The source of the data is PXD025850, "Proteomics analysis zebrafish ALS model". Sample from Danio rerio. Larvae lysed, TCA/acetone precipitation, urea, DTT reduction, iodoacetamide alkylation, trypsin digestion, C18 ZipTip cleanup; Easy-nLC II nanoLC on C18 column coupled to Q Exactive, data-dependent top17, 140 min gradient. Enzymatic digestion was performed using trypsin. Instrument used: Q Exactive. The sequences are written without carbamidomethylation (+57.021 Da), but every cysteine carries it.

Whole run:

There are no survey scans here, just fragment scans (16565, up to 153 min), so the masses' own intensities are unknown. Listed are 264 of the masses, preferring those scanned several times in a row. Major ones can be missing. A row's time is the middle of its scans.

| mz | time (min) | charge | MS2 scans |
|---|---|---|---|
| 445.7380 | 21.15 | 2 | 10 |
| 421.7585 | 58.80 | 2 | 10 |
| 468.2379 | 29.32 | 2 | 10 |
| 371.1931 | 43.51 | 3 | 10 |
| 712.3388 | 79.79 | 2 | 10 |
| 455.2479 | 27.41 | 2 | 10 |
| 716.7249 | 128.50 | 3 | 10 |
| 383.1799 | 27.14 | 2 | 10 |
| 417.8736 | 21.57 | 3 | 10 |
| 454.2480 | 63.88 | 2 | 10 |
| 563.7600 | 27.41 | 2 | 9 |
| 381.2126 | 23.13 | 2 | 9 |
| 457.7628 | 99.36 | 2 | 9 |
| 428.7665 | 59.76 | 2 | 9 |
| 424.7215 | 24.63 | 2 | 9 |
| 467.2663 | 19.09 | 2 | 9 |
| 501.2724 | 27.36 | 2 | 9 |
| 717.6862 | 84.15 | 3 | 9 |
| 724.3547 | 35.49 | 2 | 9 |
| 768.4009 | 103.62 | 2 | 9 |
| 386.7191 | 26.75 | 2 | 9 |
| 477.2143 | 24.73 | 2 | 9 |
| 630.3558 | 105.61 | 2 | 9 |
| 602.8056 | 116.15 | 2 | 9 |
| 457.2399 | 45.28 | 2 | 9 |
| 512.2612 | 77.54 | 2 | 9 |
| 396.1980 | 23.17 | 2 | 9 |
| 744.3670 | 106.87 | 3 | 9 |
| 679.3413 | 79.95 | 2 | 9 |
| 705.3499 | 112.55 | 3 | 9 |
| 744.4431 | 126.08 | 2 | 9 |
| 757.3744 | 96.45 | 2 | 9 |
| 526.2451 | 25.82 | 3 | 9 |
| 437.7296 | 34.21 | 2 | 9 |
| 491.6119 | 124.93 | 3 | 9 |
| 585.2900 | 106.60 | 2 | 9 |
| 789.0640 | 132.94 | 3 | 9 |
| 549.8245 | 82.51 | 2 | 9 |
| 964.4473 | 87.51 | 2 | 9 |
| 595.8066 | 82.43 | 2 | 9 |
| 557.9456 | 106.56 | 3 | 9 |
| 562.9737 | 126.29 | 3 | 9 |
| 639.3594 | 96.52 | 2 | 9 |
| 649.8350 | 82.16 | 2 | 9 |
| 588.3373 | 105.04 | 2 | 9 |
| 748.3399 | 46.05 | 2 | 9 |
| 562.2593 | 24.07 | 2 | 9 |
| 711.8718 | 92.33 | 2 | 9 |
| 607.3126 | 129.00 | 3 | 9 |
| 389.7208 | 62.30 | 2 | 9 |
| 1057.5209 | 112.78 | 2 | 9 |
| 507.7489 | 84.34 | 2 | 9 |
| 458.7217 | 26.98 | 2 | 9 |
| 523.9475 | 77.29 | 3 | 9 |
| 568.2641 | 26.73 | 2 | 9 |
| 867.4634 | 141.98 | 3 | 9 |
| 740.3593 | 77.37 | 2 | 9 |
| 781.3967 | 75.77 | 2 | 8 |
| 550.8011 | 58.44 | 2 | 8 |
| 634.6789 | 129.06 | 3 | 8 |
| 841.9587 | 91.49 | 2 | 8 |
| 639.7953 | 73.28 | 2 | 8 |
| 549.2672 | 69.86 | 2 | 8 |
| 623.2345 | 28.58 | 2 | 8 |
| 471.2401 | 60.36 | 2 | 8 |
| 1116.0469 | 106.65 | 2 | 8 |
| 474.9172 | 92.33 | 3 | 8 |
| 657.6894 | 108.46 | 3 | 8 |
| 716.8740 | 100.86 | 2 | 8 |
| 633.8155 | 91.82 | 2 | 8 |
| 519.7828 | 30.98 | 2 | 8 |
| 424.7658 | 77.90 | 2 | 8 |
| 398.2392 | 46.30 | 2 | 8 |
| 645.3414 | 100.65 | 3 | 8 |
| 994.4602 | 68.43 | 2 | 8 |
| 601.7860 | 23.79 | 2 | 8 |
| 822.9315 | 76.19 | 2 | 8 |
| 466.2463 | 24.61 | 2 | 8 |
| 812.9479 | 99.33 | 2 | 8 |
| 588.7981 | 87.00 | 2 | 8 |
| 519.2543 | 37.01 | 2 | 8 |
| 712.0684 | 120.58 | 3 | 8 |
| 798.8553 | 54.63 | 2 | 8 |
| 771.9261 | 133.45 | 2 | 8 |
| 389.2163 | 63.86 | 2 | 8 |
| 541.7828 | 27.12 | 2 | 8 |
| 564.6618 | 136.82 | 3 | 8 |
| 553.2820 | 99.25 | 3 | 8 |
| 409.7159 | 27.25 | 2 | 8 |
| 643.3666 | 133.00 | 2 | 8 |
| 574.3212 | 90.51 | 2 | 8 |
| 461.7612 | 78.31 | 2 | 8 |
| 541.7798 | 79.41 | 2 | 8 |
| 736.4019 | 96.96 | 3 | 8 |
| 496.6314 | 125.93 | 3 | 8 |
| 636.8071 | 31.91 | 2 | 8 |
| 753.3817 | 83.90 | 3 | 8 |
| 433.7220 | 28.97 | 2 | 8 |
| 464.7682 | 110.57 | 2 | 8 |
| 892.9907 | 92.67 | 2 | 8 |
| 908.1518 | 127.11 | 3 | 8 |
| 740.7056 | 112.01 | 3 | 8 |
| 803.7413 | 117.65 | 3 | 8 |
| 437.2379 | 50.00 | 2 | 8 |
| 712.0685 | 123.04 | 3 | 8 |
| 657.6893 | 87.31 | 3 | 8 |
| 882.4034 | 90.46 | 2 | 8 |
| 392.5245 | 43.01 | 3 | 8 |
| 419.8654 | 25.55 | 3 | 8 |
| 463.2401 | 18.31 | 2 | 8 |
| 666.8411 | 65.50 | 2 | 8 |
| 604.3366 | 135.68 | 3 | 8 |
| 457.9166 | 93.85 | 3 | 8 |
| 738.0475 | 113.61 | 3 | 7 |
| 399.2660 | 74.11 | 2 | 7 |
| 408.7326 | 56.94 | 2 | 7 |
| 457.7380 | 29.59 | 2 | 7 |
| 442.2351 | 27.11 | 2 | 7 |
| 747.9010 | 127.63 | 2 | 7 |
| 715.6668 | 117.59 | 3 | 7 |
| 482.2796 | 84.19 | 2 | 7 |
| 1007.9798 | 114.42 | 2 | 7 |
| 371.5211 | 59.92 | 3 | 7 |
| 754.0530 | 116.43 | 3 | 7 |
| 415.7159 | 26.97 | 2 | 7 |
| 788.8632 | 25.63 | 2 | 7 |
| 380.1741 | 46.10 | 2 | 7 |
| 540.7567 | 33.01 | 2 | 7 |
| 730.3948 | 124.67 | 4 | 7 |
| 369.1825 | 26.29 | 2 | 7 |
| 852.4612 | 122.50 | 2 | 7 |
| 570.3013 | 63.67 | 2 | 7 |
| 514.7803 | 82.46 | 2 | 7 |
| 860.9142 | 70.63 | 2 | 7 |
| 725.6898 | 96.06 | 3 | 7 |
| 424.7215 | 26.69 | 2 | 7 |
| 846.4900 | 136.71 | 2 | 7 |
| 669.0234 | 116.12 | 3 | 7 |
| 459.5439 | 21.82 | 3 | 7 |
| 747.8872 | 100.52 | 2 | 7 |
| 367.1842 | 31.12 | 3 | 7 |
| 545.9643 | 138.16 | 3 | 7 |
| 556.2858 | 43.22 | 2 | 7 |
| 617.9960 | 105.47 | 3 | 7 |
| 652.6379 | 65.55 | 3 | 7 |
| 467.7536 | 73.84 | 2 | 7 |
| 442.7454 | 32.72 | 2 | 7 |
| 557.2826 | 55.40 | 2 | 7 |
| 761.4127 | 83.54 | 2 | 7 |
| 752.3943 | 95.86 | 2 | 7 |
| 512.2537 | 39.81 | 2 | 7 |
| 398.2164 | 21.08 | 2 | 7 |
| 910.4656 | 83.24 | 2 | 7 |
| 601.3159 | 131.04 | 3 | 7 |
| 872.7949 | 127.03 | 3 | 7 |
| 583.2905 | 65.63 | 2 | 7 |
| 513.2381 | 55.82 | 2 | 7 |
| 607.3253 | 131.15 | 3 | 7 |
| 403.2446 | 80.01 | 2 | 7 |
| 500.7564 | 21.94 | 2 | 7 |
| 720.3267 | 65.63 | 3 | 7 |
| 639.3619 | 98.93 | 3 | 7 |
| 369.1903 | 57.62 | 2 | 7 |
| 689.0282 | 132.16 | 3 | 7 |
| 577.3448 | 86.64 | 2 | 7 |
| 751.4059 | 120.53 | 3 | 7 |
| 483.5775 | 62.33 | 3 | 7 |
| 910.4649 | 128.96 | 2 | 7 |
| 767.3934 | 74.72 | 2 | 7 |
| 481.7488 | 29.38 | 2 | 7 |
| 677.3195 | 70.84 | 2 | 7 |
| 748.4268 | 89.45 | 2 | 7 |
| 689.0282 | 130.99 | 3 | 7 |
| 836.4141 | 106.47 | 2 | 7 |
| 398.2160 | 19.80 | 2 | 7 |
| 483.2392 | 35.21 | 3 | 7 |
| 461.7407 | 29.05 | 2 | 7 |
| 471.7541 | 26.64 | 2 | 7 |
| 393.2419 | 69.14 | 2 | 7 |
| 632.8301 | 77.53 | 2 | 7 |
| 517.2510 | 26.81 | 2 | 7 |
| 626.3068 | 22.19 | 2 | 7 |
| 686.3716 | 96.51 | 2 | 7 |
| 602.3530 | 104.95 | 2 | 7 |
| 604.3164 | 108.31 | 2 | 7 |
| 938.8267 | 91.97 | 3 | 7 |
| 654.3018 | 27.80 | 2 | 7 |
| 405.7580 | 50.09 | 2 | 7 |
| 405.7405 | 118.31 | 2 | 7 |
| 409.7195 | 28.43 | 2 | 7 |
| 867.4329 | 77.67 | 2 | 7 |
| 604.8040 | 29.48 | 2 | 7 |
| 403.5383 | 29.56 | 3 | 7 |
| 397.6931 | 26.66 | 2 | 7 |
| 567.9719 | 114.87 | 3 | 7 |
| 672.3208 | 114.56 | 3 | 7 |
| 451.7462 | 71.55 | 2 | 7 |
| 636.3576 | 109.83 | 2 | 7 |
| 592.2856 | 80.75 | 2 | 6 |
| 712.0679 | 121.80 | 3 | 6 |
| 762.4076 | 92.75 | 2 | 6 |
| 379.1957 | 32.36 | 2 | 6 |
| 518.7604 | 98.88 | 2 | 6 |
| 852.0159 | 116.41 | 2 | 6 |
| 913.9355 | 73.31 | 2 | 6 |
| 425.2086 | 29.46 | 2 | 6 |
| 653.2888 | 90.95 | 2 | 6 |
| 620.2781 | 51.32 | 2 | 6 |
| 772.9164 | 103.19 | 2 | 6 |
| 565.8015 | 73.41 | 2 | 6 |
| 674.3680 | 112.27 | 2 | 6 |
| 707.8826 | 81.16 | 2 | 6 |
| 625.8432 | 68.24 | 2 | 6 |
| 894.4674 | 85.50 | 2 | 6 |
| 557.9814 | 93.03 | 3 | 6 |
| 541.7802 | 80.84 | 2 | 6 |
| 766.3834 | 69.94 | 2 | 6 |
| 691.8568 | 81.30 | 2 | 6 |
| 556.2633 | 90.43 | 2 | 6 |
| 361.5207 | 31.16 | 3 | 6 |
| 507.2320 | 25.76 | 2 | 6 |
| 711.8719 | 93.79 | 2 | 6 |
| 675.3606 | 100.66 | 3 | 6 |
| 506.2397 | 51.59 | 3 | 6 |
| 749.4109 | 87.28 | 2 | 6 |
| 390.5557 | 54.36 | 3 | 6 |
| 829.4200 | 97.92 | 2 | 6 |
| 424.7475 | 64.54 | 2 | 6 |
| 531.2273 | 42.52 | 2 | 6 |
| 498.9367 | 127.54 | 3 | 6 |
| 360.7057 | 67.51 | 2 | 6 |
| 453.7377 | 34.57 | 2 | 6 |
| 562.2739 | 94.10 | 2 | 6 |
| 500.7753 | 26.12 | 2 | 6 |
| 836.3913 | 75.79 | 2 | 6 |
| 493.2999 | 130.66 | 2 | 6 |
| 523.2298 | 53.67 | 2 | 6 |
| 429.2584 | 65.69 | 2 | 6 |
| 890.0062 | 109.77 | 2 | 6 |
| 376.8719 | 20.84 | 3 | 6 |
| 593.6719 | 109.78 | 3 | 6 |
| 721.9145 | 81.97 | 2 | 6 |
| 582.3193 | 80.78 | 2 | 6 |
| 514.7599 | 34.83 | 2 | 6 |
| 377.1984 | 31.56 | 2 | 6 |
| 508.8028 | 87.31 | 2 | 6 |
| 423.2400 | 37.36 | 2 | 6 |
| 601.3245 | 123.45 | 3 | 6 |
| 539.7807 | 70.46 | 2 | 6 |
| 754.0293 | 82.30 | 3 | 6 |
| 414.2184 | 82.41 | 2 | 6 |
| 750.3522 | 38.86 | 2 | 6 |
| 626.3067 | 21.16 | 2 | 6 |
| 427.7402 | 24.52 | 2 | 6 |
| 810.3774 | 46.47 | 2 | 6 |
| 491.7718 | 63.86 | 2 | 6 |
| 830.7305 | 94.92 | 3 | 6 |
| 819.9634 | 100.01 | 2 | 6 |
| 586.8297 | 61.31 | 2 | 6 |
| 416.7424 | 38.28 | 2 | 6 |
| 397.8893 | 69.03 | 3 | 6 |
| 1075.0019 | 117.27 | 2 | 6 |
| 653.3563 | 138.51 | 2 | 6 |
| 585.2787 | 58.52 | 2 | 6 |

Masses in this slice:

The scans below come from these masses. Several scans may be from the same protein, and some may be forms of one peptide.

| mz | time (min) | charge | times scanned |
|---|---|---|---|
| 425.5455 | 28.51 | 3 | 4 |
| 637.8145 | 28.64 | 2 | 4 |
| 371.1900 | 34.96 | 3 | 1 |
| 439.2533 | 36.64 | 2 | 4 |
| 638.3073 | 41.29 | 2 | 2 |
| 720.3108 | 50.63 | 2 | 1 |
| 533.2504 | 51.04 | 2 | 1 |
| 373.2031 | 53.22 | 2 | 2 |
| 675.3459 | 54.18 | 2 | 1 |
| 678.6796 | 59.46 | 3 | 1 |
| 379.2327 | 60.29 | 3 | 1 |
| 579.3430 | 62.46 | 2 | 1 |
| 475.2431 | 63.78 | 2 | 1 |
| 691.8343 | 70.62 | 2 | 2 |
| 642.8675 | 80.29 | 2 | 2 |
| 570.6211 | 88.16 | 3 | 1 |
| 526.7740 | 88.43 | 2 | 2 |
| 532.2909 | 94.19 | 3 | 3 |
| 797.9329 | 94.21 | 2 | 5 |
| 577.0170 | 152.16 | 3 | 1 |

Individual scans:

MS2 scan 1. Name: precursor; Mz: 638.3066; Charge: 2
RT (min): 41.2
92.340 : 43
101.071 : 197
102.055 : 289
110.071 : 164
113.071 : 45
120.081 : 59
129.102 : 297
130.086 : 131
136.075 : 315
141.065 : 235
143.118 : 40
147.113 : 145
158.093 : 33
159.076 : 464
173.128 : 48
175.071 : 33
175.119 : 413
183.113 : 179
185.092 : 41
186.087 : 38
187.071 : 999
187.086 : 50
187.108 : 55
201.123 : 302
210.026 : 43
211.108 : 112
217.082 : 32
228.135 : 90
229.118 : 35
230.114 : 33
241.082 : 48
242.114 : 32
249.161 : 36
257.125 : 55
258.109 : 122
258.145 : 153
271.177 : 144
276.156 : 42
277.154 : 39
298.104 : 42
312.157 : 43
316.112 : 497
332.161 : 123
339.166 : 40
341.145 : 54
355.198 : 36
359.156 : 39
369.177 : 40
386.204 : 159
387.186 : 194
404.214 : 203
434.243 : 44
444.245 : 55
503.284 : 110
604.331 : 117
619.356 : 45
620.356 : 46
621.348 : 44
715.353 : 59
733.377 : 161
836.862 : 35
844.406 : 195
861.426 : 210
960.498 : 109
Candidate sequences: {"GEEVQETVQEK": 0.99}
Peak annotations: 187.07 (b2), 316.11 (b3), 159.08 (a2), 201.12 (int. TV), 129.10 (y1-H2O), 102.06 (imm E), 861.43 (y7), 404.21 (y3), 101.07 (imm Q), 844.41 (y7-NH3), 387.19 (y3-NH3), 183.11 (int. TV-H2O), 733.38 (y6), 386.20 (y3-H2O), 258.15 (y2-H2O), 147.11 (y1), 130.09 (y1-NH3), 258.11 (int. QE), 604.33 (y5), 211.11 (int. EV-H2O), 503.28 (y4), 960.50 (y8), 228.14 (int. VQ), 715.35 (y6-H2O), 341.15 (int. QET-H2O), 173.13 (int. TV-CO), 298.10 (b3-H2O), 276.16 (y2), 359.16 (int. QET), 229.12 (int. EV), 230.11 (int. QE-CO)

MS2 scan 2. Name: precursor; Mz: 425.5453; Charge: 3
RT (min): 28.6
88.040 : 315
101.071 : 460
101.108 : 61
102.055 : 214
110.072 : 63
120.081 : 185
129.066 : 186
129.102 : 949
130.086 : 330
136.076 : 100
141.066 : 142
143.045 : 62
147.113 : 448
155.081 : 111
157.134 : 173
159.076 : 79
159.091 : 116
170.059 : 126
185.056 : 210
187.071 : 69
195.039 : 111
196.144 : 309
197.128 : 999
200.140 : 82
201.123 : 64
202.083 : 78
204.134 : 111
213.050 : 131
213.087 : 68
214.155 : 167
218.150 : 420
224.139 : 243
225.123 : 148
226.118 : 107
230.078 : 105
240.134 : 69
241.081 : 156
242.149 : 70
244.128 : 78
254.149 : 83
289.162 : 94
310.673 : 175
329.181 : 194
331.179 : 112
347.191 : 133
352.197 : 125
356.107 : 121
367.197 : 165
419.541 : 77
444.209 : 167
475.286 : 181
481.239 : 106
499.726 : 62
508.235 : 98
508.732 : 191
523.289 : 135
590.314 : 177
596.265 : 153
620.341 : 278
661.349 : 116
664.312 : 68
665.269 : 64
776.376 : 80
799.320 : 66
Candidate sequences: {"QLQEDADKEAK": 0.99}
Peak annotations: 129.10 (y1-H2O), 101.07 (a1), 147.11 (y1), 218.15 (y2), 130.09 (y1-NH3), 88.04 (imm D), 224.14 (b2-H2O), 102.06 (imm E), 329.18 (y3-H2O), 508.73 (y9-NH3++), 475.29 (y4), 590.31 (y5), 214.16 (a2), 444.21 (y8-H2O++), 596.27 (b5-H2O), 225.12 (b2-NH3), 347.19 (y3), 352.20 (b3-H2O), 661.35 (y6), 331.18 (y6++), 481.24 (b4-H2O), 508.24 (y9-H2O++), 200.14 (y2-H2O), 776.38 (y7), 419.54 (parent-H2O+++), 242.15 (b2), 201.12 (y2-NH3), 101.11 (imm K)

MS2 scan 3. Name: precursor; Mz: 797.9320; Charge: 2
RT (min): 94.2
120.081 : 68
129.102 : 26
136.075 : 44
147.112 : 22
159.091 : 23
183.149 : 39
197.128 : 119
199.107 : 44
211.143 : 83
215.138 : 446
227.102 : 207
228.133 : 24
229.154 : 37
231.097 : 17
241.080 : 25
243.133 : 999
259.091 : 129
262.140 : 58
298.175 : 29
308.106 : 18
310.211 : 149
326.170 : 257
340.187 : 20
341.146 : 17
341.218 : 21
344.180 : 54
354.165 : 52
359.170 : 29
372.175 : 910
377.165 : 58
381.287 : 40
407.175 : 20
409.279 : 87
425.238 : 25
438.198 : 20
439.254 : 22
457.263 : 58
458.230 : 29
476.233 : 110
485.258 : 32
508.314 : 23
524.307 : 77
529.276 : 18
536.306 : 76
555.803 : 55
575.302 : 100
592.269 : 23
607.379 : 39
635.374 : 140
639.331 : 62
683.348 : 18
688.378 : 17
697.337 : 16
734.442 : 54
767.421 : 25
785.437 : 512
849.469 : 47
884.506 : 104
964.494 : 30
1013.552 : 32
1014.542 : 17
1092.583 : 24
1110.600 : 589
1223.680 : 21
Candidate sequences: {"IEEIPEVPLVVDDK": 0.99}
Peak annotations: 243.13 (b2), 372.18 (b3), 1110.60 (y10), 785.44 (y7), 215.14 (a2), 326.17 (int. PEV), 227.10 (int. PE), 310.21 (int. VPL), 635.37 (int. PEVPLV), 259.09 (int. EE), 197.13 (int. VP), 476.23 (y4), 884.51 (y8), 575.30 (y5), 409.28 (int. VPLV), 211.14 (int. IP), 524.31 (int. PLVVD), 536.31 (int. PEVPL), 639.33 (int. PLVVDD), 262.14 (y2), 377.17 (y3), 457.26 (a4), 555.80 (y10++), 344.18 (a3), 354.17 (b3-H2O), 199.11 (int. PE-CO), 183.15 (int. IP-CO), 1013.55 (y9), 485.26 (b4), 129.10 (y1-H2O), 241.08 (int. EE-H2O), 767.42 (y7-H2O), 1092.58 (y10-H2O), 439.25 (int. IPEV), 147.11 (y1), 1223.68 (y11), 340.19 (int. EIP), 231.10 (int. EE-CO)

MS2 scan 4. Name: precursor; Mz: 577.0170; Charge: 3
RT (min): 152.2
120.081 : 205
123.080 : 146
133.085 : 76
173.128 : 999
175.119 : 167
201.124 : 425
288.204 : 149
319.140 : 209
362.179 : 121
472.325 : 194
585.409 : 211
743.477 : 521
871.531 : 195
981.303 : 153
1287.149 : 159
Candidate sequences: {"SIIFGNILQSALAIIR": 0.90}
Peak annotations: 173.13 (a2), 743.48 (y7), 201.12 (b2), 585.41 (y5), 319.14 (int. FGN), 120.08 (imm F), 871.53 (y8), 472.33 (y4), 175.12 (y1), 288.20 (y2)

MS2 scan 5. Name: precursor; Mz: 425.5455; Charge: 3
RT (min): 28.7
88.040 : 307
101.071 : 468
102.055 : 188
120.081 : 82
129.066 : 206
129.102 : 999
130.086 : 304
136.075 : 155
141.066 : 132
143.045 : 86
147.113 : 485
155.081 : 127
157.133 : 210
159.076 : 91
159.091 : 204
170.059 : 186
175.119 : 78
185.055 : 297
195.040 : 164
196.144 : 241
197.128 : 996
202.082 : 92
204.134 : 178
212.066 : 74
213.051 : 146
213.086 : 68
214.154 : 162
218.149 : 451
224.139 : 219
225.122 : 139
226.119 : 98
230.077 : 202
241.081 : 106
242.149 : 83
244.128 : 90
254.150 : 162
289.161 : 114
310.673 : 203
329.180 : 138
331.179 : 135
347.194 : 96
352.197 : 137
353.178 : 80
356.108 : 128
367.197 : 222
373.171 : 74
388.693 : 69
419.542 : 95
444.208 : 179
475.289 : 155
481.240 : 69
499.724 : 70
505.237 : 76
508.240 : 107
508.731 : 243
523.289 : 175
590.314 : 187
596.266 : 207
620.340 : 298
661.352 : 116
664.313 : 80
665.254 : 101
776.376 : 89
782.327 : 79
The same precursor as scan 2 and at about the same time. The peaks in common include scan 2's y1, y2, y3, y4, y5, y6, y6++ and y7.
Candidate sequences: {"QLQEDADKEAK": 0.99}
Peak annotations: 129.10 (y1-H2O), 147.11 (y1), 101.07 (a1), 218.15 (y2), 88.04 (imm D), 130.09 (y1-NH3), 508.73 (y9-NH3++), 224.14 (b2-H2O), 596.27 (b5-H2O), 102.06 (imm E), 590.31 (y5), 444.21 (y8-H2O++), 214.15 (a2), 475.29 (y4), 225.12 (b2-NH3), 329.18 (y3-H2O), 352.20 (b3-H2O), 331.18 (y6++), 661.35 (y6), 508.24 (y9-H2O++), 347.19 (y3), 419.54 (parent-H2O+++), 776.38 (y7), 242.15 (b2), 353.18 (b3-NH3), 782.33 (b7-H2O), 373.17 (int. DKE), 481.24 (b4-H2O), 388.69 (y7++)

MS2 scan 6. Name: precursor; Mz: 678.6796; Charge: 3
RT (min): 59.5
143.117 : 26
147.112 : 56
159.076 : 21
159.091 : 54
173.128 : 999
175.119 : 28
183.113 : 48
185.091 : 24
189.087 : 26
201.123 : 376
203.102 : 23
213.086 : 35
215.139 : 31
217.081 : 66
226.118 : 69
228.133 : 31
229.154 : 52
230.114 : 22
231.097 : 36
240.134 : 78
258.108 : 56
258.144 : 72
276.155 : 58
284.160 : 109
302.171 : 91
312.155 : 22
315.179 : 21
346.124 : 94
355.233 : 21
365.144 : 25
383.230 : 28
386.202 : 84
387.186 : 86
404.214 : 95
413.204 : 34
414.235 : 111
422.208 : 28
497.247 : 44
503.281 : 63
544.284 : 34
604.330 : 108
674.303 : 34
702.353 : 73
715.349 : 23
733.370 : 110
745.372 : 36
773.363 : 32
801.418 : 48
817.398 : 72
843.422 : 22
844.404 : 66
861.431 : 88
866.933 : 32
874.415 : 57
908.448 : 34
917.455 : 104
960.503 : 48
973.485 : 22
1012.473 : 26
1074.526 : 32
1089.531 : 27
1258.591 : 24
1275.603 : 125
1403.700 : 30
Against scan 1, this peptide measures about 758.42 Da heavier. Recurring here: that scan's y1, y2, y3, y4, y5, y6, y7 and y8. Moved by the same mass: that scan's b3 to 1074.53 (b10 here).
Candidate sequences: {"TVTVTEKGEEVQETVQEK": 0.99}
Peak annotations: 173.13 (a2), 201.12 (b2), 1275.60 (y11), 733.37 (y6), 284.16 (b3-H2O), 604.33 (y5), 917.46 (y16++), 404.21 (y3), 302.17 (b3), 861.43 (y7), 387.19 (y3-NH3), 386.20 (y3-H2O), 702.35 (y12++), 258.14 (y2-H2O), 817.40 (y14++), 844.40 (y7-NH3), 503.28 (y4), 276.16 (y2), 147.11 (y1), 258.11 (int. QE), 183.11 (b2-H2O), 960.50 (y8), 231.10 (int. TE), 213.09 (int. TE-H2O), 908.45 (y16-H2O++), 866.93 (y15++), 1074.53 (b10), 228.13 (int. VQ), 1403.70 (y12), 383.23 (b4-H2O), 1089.53 (y9), 203.10 (int. TE-CO), 230.11 (int. QE-CO), 843.42 (y7-H2O)

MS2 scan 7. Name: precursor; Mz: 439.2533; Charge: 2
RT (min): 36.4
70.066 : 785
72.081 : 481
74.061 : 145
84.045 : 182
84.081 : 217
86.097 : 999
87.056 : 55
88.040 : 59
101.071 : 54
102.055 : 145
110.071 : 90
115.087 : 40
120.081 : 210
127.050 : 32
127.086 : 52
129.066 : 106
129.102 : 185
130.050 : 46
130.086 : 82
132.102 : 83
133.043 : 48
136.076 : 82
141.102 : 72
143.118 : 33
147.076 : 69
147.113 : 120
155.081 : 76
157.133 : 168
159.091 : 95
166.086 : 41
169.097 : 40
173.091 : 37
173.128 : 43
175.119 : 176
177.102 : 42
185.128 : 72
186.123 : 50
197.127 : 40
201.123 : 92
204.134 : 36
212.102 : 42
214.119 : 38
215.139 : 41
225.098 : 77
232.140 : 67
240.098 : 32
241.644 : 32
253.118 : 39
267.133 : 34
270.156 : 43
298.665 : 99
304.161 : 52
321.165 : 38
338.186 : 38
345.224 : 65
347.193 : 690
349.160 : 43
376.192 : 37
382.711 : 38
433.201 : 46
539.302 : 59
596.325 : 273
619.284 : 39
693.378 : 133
Candidate sequences: {"LAPGGHIGR": 0.99}
Peak annotations: 86.10 (imm L/I), 70.07 (imm P), 347.19 (y7++), 596.33 (y6), 175.12 (y1), 157.13 (a2), 693.38 (y7), 298.67 (y6++), 110.07 (imm H), 155.08 (int. PG), 141.10 (int. AP-CO), 185.13 (b2), 232.14 (y2), 345.22 (y3), 539.30 (y5), 127.09 (int. PG-CO), 270.16 (y5++), 349.16 (int. PGGH), 212.10 (int. PGG), 169.10 (int. AP), 382.71 (y8++), 241.64 (y4++)

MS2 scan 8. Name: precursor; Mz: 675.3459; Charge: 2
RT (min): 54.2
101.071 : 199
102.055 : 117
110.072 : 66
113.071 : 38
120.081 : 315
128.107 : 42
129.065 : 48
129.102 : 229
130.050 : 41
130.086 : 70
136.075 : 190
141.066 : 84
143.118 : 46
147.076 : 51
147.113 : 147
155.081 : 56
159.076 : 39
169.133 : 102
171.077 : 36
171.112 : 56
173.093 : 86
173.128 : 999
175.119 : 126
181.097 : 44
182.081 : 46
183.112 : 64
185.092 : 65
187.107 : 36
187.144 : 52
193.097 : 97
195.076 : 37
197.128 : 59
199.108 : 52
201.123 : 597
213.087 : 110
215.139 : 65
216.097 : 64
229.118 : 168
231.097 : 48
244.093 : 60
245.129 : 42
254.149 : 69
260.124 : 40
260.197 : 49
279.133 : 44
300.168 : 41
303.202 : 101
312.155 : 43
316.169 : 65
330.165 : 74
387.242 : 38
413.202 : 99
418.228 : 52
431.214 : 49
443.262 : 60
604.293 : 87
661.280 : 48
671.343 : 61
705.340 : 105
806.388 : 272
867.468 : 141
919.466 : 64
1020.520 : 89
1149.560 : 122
Candidate sequences: {"TVETITTGEDGVK": 0.99}
Peak annotations: 173.13 (a2), 201.12 (b2), 806.39 (y8), 129.10 (y1-H2O), 229.12 (int. VE), 147.11 (y1), 1149.56 (y11), 102.06 (imm E), 213.09 (int. ET-H2O), 705.34 (y7), 303.20 (y3), 413.20 (b4-H2O), 1020.52 (y10), 604.29 (y6), 141.07 (int. TG-H2O), 330.17 (b3), 130.09 (y1-NH3), 215.14 (int. TI), 919.47 (y9), 183.11 (b2-H2O), 197.13 (int. TI-H2O), 418.23 (y4), 187.14 (int. TI-CO), 431.21 (b4), 231.10 (int. ET), 312.16 (b3-H2O), 260.12 (int. TTG), 159.08 (int. TG)

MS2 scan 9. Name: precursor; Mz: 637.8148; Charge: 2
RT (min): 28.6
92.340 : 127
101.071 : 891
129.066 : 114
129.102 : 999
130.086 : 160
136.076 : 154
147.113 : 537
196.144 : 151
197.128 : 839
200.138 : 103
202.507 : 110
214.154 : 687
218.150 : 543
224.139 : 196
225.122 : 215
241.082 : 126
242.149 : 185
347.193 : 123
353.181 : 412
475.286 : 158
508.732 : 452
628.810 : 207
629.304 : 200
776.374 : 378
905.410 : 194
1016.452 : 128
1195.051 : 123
Same neutral mass as scan 5, in a different charge state and at about the same time. The peaks in common include scan 5's b2, y1, y2, y3, y4 and y7.
Candidate sequences: {"QLQEDADKEAK": 0.99}
Peak annotations: 129.10 (y1-H2O), 101.07 (a1), 214.15 (a2), 218.15 (y2), 147.11 (y1), 508.73 (y9-NH3++), 353.18 (b3-NH3), 776.37 (y7), 225.12 (b2-NH3), 628.81 (parent-H2O++), 629.30 (parent-NH3++), 224.14 (b2-H2O), 905.41 (y8), 242.15 (b2), 130.09 (y1-NH3), 475.29 (y4), 1016.45 (y9-NH3), 347.19 (y3), 200.14 (y2-H2O)

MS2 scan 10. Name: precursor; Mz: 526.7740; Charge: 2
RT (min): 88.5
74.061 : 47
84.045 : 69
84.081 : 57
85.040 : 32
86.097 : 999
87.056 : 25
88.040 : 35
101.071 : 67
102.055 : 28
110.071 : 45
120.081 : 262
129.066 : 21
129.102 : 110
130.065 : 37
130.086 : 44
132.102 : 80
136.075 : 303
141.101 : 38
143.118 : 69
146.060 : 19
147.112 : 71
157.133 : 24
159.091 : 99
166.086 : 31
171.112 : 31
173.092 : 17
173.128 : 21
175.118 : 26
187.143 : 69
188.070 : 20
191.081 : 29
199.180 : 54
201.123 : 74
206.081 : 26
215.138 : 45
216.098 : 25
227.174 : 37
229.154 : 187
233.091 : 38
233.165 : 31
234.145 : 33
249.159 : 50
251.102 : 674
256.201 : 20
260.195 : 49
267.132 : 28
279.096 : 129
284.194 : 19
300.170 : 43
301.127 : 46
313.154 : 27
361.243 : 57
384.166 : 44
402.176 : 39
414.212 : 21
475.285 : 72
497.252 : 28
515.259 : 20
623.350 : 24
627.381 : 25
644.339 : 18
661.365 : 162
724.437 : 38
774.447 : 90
Candidate sequences: {"DYIWNTLK": 0.99}
Peak annotations: 86.10 (imm L/I), 251.10 (a2), 136.08 (imm Y), 661.37 (y5), 279.10 (b2), 129.10 (y1-H2O), 159.09 (imm W), 774.45 (y6), 475.29 (y4), 147.11 (y1), 187.14 (int. TL-CO), 84.08 (imm K-NH3), 361.24 (y3), 260.20 (y2), 74.06 (imm T), 301.13 (int. WN), 215.14 (int. TL), 130.09 (y1-NH3), 384.17 (int. WNT-H2O), 300.17 (int. IW), 402.18 (int. WNT), 88.04 (a1), 87.06 (imm N), 216.10 (int. NT), 414.21 (int. IWN), 515.26 (int. IWNT), 644.34 (y5-NH3)

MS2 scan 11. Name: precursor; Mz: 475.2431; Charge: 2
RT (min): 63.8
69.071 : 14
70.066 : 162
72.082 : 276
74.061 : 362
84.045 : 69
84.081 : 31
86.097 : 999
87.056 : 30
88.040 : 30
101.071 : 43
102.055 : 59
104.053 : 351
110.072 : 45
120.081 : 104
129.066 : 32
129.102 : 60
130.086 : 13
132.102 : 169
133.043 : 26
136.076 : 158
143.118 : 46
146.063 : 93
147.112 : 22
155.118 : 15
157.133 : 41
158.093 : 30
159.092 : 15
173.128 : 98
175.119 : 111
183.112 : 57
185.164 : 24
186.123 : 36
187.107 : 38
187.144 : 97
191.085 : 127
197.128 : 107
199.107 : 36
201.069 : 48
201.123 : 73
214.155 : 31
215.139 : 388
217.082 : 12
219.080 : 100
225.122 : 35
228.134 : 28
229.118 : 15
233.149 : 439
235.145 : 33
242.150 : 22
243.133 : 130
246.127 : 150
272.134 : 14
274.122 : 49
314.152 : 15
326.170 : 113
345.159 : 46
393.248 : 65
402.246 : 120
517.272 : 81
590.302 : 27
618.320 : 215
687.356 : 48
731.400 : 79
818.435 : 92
Candidate sequences: {"MSITDLNR": 0.99}
Peak annotations: 86.10 (imm L/I), 74.06 (imm T), 104.05 (imm M), 618.32 (y5), 191.09 (a2), 402.25 (y3), 175.12 (y1), 219.08 (b2), 818.44 (y7), 517.27 (y4), 731.40 (y6), 201.07 (b2-H2O), 87.06 (imm N), 88.04 (imm D), 158.09 (y1-NH3), 314.15 (b3-H2O), 272.13 (y2-NH3)

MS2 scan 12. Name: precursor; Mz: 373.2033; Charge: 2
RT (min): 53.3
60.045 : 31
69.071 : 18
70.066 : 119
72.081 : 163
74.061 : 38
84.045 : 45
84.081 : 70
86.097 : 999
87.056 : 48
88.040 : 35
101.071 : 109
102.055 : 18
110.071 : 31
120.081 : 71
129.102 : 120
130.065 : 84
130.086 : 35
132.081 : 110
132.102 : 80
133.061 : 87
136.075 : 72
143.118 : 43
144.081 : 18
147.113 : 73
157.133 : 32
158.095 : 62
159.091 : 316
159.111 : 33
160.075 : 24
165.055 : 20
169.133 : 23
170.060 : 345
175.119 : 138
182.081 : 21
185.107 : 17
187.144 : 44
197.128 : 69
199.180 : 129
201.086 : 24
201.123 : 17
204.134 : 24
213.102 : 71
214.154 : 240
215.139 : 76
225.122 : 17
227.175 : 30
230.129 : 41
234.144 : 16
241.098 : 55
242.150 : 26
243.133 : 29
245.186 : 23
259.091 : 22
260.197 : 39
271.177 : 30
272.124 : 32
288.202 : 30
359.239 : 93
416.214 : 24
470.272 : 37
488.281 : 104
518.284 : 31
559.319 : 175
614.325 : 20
Candidate sequences: unknown

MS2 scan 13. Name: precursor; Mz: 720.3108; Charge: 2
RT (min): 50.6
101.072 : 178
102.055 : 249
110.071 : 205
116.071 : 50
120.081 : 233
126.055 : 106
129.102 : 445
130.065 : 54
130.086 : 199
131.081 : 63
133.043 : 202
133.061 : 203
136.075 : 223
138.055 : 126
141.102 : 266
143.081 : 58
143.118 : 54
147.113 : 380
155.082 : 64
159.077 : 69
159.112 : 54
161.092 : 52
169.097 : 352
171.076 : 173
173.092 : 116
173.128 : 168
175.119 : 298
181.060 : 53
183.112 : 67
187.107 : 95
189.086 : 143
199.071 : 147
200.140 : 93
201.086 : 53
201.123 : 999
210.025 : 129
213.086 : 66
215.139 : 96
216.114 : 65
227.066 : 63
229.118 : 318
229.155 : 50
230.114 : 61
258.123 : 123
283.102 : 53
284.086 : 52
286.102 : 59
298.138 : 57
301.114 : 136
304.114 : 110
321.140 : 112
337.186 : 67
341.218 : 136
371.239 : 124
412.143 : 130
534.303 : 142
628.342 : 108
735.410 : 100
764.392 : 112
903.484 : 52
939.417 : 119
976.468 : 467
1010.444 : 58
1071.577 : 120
Candidate sequences: {"TSDCPDTEYPVR": 0.99}
Peak annotations: 976.47 (y8), 175.12 (y1), 102.06 (imm E), 136.08 (imm Y), 133.04 (imm C(cam)), 171.08 (b2-H2O), 189.09 (b2), 534.30 (y4), 371.24 (y3), 764.39 (y6), 304.11 (b3), 286.10 (b3-H2O), 161.09 (a2)

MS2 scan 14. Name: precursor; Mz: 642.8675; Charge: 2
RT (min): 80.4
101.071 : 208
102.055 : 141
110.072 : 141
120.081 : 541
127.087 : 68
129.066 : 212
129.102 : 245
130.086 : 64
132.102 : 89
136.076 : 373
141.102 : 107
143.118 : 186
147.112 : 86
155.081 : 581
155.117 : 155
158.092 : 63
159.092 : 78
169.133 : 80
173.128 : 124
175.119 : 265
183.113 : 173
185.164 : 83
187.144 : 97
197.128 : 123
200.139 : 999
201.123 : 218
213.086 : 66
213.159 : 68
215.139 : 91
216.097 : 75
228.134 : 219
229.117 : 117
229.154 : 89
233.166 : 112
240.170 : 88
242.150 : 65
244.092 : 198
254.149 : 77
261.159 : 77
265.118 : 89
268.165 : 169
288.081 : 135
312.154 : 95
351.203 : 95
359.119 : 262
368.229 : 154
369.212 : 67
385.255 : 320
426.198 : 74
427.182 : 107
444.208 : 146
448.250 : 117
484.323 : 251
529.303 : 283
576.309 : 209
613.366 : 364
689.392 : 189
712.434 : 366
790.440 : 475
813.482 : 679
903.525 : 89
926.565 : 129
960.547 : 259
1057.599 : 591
Candidate sequences: {"NIPGITLQSVSR": 0.99}
Peak annotations: 200.14 (a2), 1057.60 (y10), 790.44 (y7), 529.30 (y10++), 175.12 (y1), 960.55 (y9), 228.13 (b2), 576.31 (y5), 101.07 (imm Q), 689.39 (y6), 268.17 (int. IPG), 448.25 (y4), 903.53 (y8), 369.21 (int. PGIT), 158.09 (y1-NH3)
Looks chimeric with: AGDDLTVEVPLR (2+, m/z 642.84): 129.07 (b2), 244.09 (b3), 359.12 (b4), 385.26 (y3), 484.32 (y4), 613.37 (y5), 712.43 (y6), 813.48 (y7), 926.57 (y8)

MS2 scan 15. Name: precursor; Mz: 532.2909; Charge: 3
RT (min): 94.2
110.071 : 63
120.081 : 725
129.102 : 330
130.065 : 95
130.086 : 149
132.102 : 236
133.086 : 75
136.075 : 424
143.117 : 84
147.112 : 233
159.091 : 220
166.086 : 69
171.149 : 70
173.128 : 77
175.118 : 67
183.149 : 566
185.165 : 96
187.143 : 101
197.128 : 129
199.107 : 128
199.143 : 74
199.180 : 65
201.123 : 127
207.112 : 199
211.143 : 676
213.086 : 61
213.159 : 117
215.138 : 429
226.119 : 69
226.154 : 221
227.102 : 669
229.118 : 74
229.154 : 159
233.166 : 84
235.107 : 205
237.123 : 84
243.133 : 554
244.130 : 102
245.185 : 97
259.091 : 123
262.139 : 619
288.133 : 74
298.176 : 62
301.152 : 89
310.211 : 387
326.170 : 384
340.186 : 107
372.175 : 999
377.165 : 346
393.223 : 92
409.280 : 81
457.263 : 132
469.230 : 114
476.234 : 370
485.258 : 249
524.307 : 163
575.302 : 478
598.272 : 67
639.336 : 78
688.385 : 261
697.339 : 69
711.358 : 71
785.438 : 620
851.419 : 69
Same neutral mass as scan 3, in a different charge state and at about the same time. Recurring here: scan 3's b3, b4, y1, y2, y3, y4, y5 and y7.
Candidate sequences: {"IEEIPEVPLVVDDK": 0.99}
Peak annotations: 372.18 (b3), 785.44 (y7), 262.14 (y2), 243.13 (b2), 575.30 (y5), 215.14 (a2), 310.21 (int. VPL), 326.17 (int. PEV), 476.23 (y4), 377.17 (y3), 129.10 (y1-H2O), 688.39 (y6), 485.26 (b4), 147.11 (y1), 524.31 (int. PLVVD), 130.09 (y1-NH3), 457.26 (a4), 469.23 (int. EEIP), 340.19 (int. EIP), 244.13 (y2-H2O), 393.22 (y7++), 409.28 (int. VPLV), 639.34 (int. PLVVDD), 711.36 (b6)

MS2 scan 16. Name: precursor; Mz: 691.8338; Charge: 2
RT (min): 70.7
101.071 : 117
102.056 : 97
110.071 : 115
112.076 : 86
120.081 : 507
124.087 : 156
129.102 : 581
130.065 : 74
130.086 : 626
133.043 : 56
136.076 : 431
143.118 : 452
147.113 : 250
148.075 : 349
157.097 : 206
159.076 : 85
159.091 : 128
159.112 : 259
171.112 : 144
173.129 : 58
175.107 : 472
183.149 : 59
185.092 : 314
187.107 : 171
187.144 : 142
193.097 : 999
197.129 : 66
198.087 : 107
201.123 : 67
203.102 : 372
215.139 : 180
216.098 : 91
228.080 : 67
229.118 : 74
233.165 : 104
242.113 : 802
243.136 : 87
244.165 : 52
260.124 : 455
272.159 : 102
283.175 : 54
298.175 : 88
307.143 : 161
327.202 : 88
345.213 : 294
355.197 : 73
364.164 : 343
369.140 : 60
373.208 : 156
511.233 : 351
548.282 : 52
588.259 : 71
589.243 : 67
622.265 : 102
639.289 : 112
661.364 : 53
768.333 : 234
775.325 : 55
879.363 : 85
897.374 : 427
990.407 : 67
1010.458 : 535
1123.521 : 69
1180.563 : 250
Candidate sequences: {"TTGIIEEQFGCK": 0.99}
Peak annotations: 242.11 (b3-H2O), 130.09 (y1-NH3), 129.10 (y1-H2O), 1010.46 (y8), 120.08 (imm F), 175.11 (a2), 260.12 (b3), 143.12 (int. GI-CO), 897.37 (y7), 203.10 (b2), 511.23 (y4), 364.16 (y3), 185.09 (b2-H2O), 345.21 (a4), 1180.56 (y10), 147.11 (y1), 768.33 (y6), 307.14 (y2), 373.21 (b4), 171.11 (int. GI), 101.07 (imm Q), 639.29 (y5), 622.27 (y5-NH3), 272.16 (int. TGI), 102.06 (imm E), 879.36 (y7-H2O), 159.08 (int. TG), 355.20 (b4-H2O), 133.04 (imm C(cam))

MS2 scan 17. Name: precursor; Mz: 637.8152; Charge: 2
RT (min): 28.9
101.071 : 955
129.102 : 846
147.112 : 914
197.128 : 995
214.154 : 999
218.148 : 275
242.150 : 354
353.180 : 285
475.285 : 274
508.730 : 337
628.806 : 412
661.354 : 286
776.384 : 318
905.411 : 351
Same precursor as scan 9 and at about the same time. The peaks in common include scan 9's b2, y1, y2, y4, y7 and y8.
Candidate sequences: {"QLQEDADKEAK": 0.99}
Peak annotations: 214.15 (a2), 101.07 (a1), 147.11 (y1), 129.10 (y1-H2O), 628.81 (parent-H2O++), 242.15 (b2), 905.41 (y8), 508.73 (y9-NH3++), 776.38 (y7), 661.35 (y6), 353.18 (b3-NH3), 218.15 (y2), 475.29 (y4)

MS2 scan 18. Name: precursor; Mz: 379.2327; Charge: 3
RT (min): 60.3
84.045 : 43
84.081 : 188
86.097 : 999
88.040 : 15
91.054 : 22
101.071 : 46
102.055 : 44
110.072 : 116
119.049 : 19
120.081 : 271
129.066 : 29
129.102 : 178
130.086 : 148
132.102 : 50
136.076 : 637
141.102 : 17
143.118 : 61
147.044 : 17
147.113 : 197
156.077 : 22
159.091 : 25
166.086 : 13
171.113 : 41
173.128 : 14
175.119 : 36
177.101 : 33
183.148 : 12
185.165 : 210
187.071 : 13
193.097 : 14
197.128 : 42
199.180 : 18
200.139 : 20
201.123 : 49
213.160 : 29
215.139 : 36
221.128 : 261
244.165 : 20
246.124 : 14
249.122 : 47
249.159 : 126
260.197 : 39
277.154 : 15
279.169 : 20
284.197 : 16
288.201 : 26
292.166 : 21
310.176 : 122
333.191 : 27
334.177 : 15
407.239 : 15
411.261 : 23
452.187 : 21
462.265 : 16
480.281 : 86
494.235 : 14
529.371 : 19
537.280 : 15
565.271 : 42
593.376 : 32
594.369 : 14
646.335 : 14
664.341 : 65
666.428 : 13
Candidate sequences: {"LVAGEHGLVIK": 0.99}
Peak annotations: 86.10 (imm L/I), 185.17 (a2), 147.11 (y1), 84.08 (imm K-NH3), 129.10 (y1-H2O), 130.09 (y1-NH3), 110.07 (imm H), 664.34 (b7), 102.06 (imm E), 84.05 (imm E-H2O), 260.20 (y2), 213.16 (b2), 529.37 (y5), 284.20 (b3), 462.27 (y9++), 407.24 (int. HGLV), 646.34 (b7-H2O), 666.43 (y6)

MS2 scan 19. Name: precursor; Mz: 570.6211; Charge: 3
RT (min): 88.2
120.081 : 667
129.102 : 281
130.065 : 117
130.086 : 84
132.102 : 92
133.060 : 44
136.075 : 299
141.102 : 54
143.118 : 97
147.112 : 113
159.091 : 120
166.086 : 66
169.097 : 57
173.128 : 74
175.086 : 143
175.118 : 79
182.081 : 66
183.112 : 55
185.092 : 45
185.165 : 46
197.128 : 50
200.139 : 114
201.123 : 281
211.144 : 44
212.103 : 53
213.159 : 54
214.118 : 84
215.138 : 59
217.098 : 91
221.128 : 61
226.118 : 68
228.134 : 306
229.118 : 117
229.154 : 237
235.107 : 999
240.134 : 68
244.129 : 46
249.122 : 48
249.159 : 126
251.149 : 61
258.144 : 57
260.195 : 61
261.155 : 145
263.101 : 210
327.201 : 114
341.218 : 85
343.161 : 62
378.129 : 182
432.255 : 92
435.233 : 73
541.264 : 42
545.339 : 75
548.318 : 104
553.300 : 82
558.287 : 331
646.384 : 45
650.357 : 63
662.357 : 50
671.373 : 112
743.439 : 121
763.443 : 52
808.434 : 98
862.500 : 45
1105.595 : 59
Candidate sequences: {"DFDLNPSLHLPAENK": 0.99}
Peak annotations: 235.11 (a2), 120.08 (imm F), 558.29 (y5), 129.10 (y1-H2O), 263.10 (b2), 378.13 (b3), 261.16 (y2), 147.11 (y1), 671.37 (y6), 548.32 (int. PSLHL), 808.43 (y7), 130.09 (y1-NH3), 553.30 (y10++), 435.23 (int. PSLH), 343.16 (int. DLN), 1105.60 (y10), 244.13 (y2-NH3), 541.26 (y5-NH3)

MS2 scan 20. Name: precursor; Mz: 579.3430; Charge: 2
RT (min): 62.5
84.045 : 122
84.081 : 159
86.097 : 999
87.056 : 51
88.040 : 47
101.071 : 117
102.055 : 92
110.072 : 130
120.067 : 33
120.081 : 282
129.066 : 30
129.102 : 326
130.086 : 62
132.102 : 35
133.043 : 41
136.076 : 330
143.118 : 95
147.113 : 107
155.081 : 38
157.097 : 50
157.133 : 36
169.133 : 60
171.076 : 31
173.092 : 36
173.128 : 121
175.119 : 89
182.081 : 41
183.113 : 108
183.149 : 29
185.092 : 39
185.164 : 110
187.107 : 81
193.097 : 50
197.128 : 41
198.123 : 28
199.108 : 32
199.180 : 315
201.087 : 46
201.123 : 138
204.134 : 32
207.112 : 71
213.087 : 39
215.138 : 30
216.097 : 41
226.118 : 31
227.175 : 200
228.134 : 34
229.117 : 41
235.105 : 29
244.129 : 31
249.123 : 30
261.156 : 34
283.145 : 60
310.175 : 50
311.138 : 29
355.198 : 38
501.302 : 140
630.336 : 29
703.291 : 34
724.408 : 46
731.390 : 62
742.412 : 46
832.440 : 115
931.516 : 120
Candidate sequences: {"LLVTTEPTGVK": 0.99}
Peak annotations: 86.10 (imm L/I), 129.10 (y1-H2O), 199.18 (a2), 227.18 (b2), 84.08 (imm K-NH3), 501.30 (y5), 84.05 (imm E-H2O), 931.52 (y9), 832.44 (y8), 147.11 (y1), 102.06 (imm E), 731.39 (y7), 130.09 (y1-NH3), 355.20 (int. PTGV)

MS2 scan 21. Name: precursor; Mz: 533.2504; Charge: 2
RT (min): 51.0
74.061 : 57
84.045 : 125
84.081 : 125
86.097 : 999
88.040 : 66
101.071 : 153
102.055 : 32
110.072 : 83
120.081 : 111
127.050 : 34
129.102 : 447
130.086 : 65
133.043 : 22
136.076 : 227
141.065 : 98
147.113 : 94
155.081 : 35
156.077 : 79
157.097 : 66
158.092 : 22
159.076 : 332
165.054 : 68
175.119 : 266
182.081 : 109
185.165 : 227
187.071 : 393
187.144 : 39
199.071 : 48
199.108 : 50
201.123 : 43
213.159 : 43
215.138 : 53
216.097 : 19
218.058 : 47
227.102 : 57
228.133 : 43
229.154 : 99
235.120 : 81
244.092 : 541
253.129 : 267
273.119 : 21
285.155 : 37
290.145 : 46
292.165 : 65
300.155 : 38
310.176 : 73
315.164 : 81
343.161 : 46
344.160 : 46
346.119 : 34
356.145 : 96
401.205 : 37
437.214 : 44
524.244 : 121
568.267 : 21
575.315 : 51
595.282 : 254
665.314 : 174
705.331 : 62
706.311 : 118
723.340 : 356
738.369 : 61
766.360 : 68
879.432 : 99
Candidate sequences: {"DAGVQASFDR": 0.99}
Peak annotations: 244.09 (b3), 187.07 (b2), 723.34 (y6), 159.08 (a2), 175.12 (y1), 595.28 (y5), 101.07 (imm Q), 84.05 (imm Q-NH3), 524.24 (y4), 706.31 (y6-NH3), 120.08 (imm F), 879.43 (y8), 315.16 (a4), 88.04 (a1), 705.33 (y6-H2O), 290.15 (y2), 343.16 (b4), 437.21 (y3), 228.13 (int. AGV), 285.16 (int. GVQ), 158.09 (y1-NH3), 273.12 (y2-NH3), 216.10 (a3)

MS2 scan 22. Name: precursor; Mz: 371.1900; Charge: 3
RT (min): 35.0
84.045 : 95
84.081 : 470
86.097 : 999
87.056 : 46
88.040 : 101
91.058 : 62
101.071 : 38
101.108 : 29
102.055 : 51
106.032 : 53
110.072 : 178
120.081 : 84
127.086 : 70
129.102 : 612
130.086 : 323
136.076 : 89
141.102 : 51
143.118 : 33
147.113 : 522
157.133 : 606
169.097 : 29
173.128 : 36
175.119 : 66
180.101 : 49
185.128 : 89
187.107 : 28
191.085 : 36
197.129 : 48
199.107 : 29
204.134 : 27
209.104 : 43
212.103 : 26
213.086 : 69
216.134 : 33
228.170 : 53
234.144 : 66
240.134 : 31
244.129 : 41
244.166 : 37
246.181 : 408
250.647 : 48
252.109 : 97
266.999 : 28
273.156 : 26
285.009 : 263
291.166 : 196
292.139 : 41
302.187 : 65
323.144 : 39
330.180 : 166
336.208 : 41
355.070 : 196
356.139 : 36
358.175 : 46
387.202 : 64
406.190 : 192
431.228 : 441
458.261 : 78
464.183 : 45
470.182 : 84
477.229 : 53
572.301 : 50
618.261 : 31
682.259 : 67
Candidate sequences: {"AIM(ox)AHNPDVK": 0.95}
Peak annotations: 86.10 (imm L/I), 129.10 (y1-H2O), 157.13 (a2), 147.11 (y1), 84.08 (imm K-NH3), 246.18 (y2), 130.09 (y1-NH3), 110.07 (imm H), 88.04 (imm D), 185.13 (b2), 470.18 (int. M(ox)AHN), 458.26 (y4), 228.17 (y2-H2O), 572.30 (y5), 87.06 (imm N), 323.14 (int. AHN), 356.14 (int. M(ox)AH), 101.11 (imm K)

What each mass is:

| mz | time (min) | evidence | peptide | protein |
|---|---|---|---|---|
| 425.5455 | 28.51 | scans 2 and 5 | QLQEDADKEAK | gnat2 |
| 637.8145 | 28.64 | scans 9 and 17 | QLQEDADKEAK | gnat2 |
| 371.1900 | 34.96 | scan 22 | AIM(ox)AHNPDVK | rpl4 |
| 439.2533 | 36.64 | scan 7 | LAPGGHIGR | rpl4 |
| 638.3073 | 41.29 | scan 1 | GEEVQETVQEK | nefma |
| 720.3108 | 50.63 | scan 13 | TSDCPDTEYPVR | nrd1a |
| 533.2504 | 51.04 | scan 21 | DAGVQASFDR | gnat2 |
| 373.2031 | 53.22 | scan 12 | no label | - |
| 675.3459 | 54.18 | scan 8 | TVETITTGEDGVK | nefma |
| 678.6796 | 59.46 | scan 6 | TVTVTEKGEEVQETVQEK | nefma |
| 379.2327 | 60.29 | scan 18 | LVAGEHGLVIK | nrd1a |
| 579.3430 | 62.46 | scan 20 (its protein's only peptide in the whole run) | LLVTTEPTGVK | trarg1a (rests on one peptide) |
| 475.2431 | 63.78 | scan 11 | MSITDLNR | rpl4 |
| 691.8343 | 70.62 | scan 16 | TTGIIEEQFGCK | gnat2 |
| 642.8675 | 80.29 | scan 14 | NIPGITLQSVSR | rpl4 |
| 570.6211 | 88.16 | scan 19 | DFDLNPSLHLPAENK | nrd1a |
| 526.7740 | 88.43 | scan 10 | DYIWNTLK | cs |
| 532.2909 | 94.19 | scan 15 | IEEIPEVPLVVDDK | rpl4 |
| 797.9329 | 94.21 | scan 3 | IEEIPEVPLVVDDK | rpl4 |
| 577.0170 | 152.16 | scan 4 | SIIFGNILQSALAIIR | gnat2 |

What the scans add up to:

- Scans 1, 6 and 8: 3 peptides of Neurofilament medium chain a (nefma, F1QCR7). These scans cover residues 798-810 and 815-832 of its 849 residues.
- Scans 2, 4, 5, 9, 16, 17 and 21: 4 peptides of Guanine nucleotide-binding protein G(T) subunit alpha-2 isoform X1 (gnat2, A0AC58G638). These scans cover residues 22-32, 71-86, 133-142 and 181-192 of its 354 residues.
- Scans 3, 7, 11, 14, 15 and 22: 5 peptides of Ribosomal protein L4 (rpl4, Q7ZW95). These scans cover residues 144-157, 223-234, 240-248, 284-291 and 339-348 of its 375 residues.
- Scans 13, 18 and 19: 3 peptides of Nardilysin (nrd1a, A0AC58HPQ1). These scans cover residues 582-596, 606-617 and 687-697 of its 1091 residues.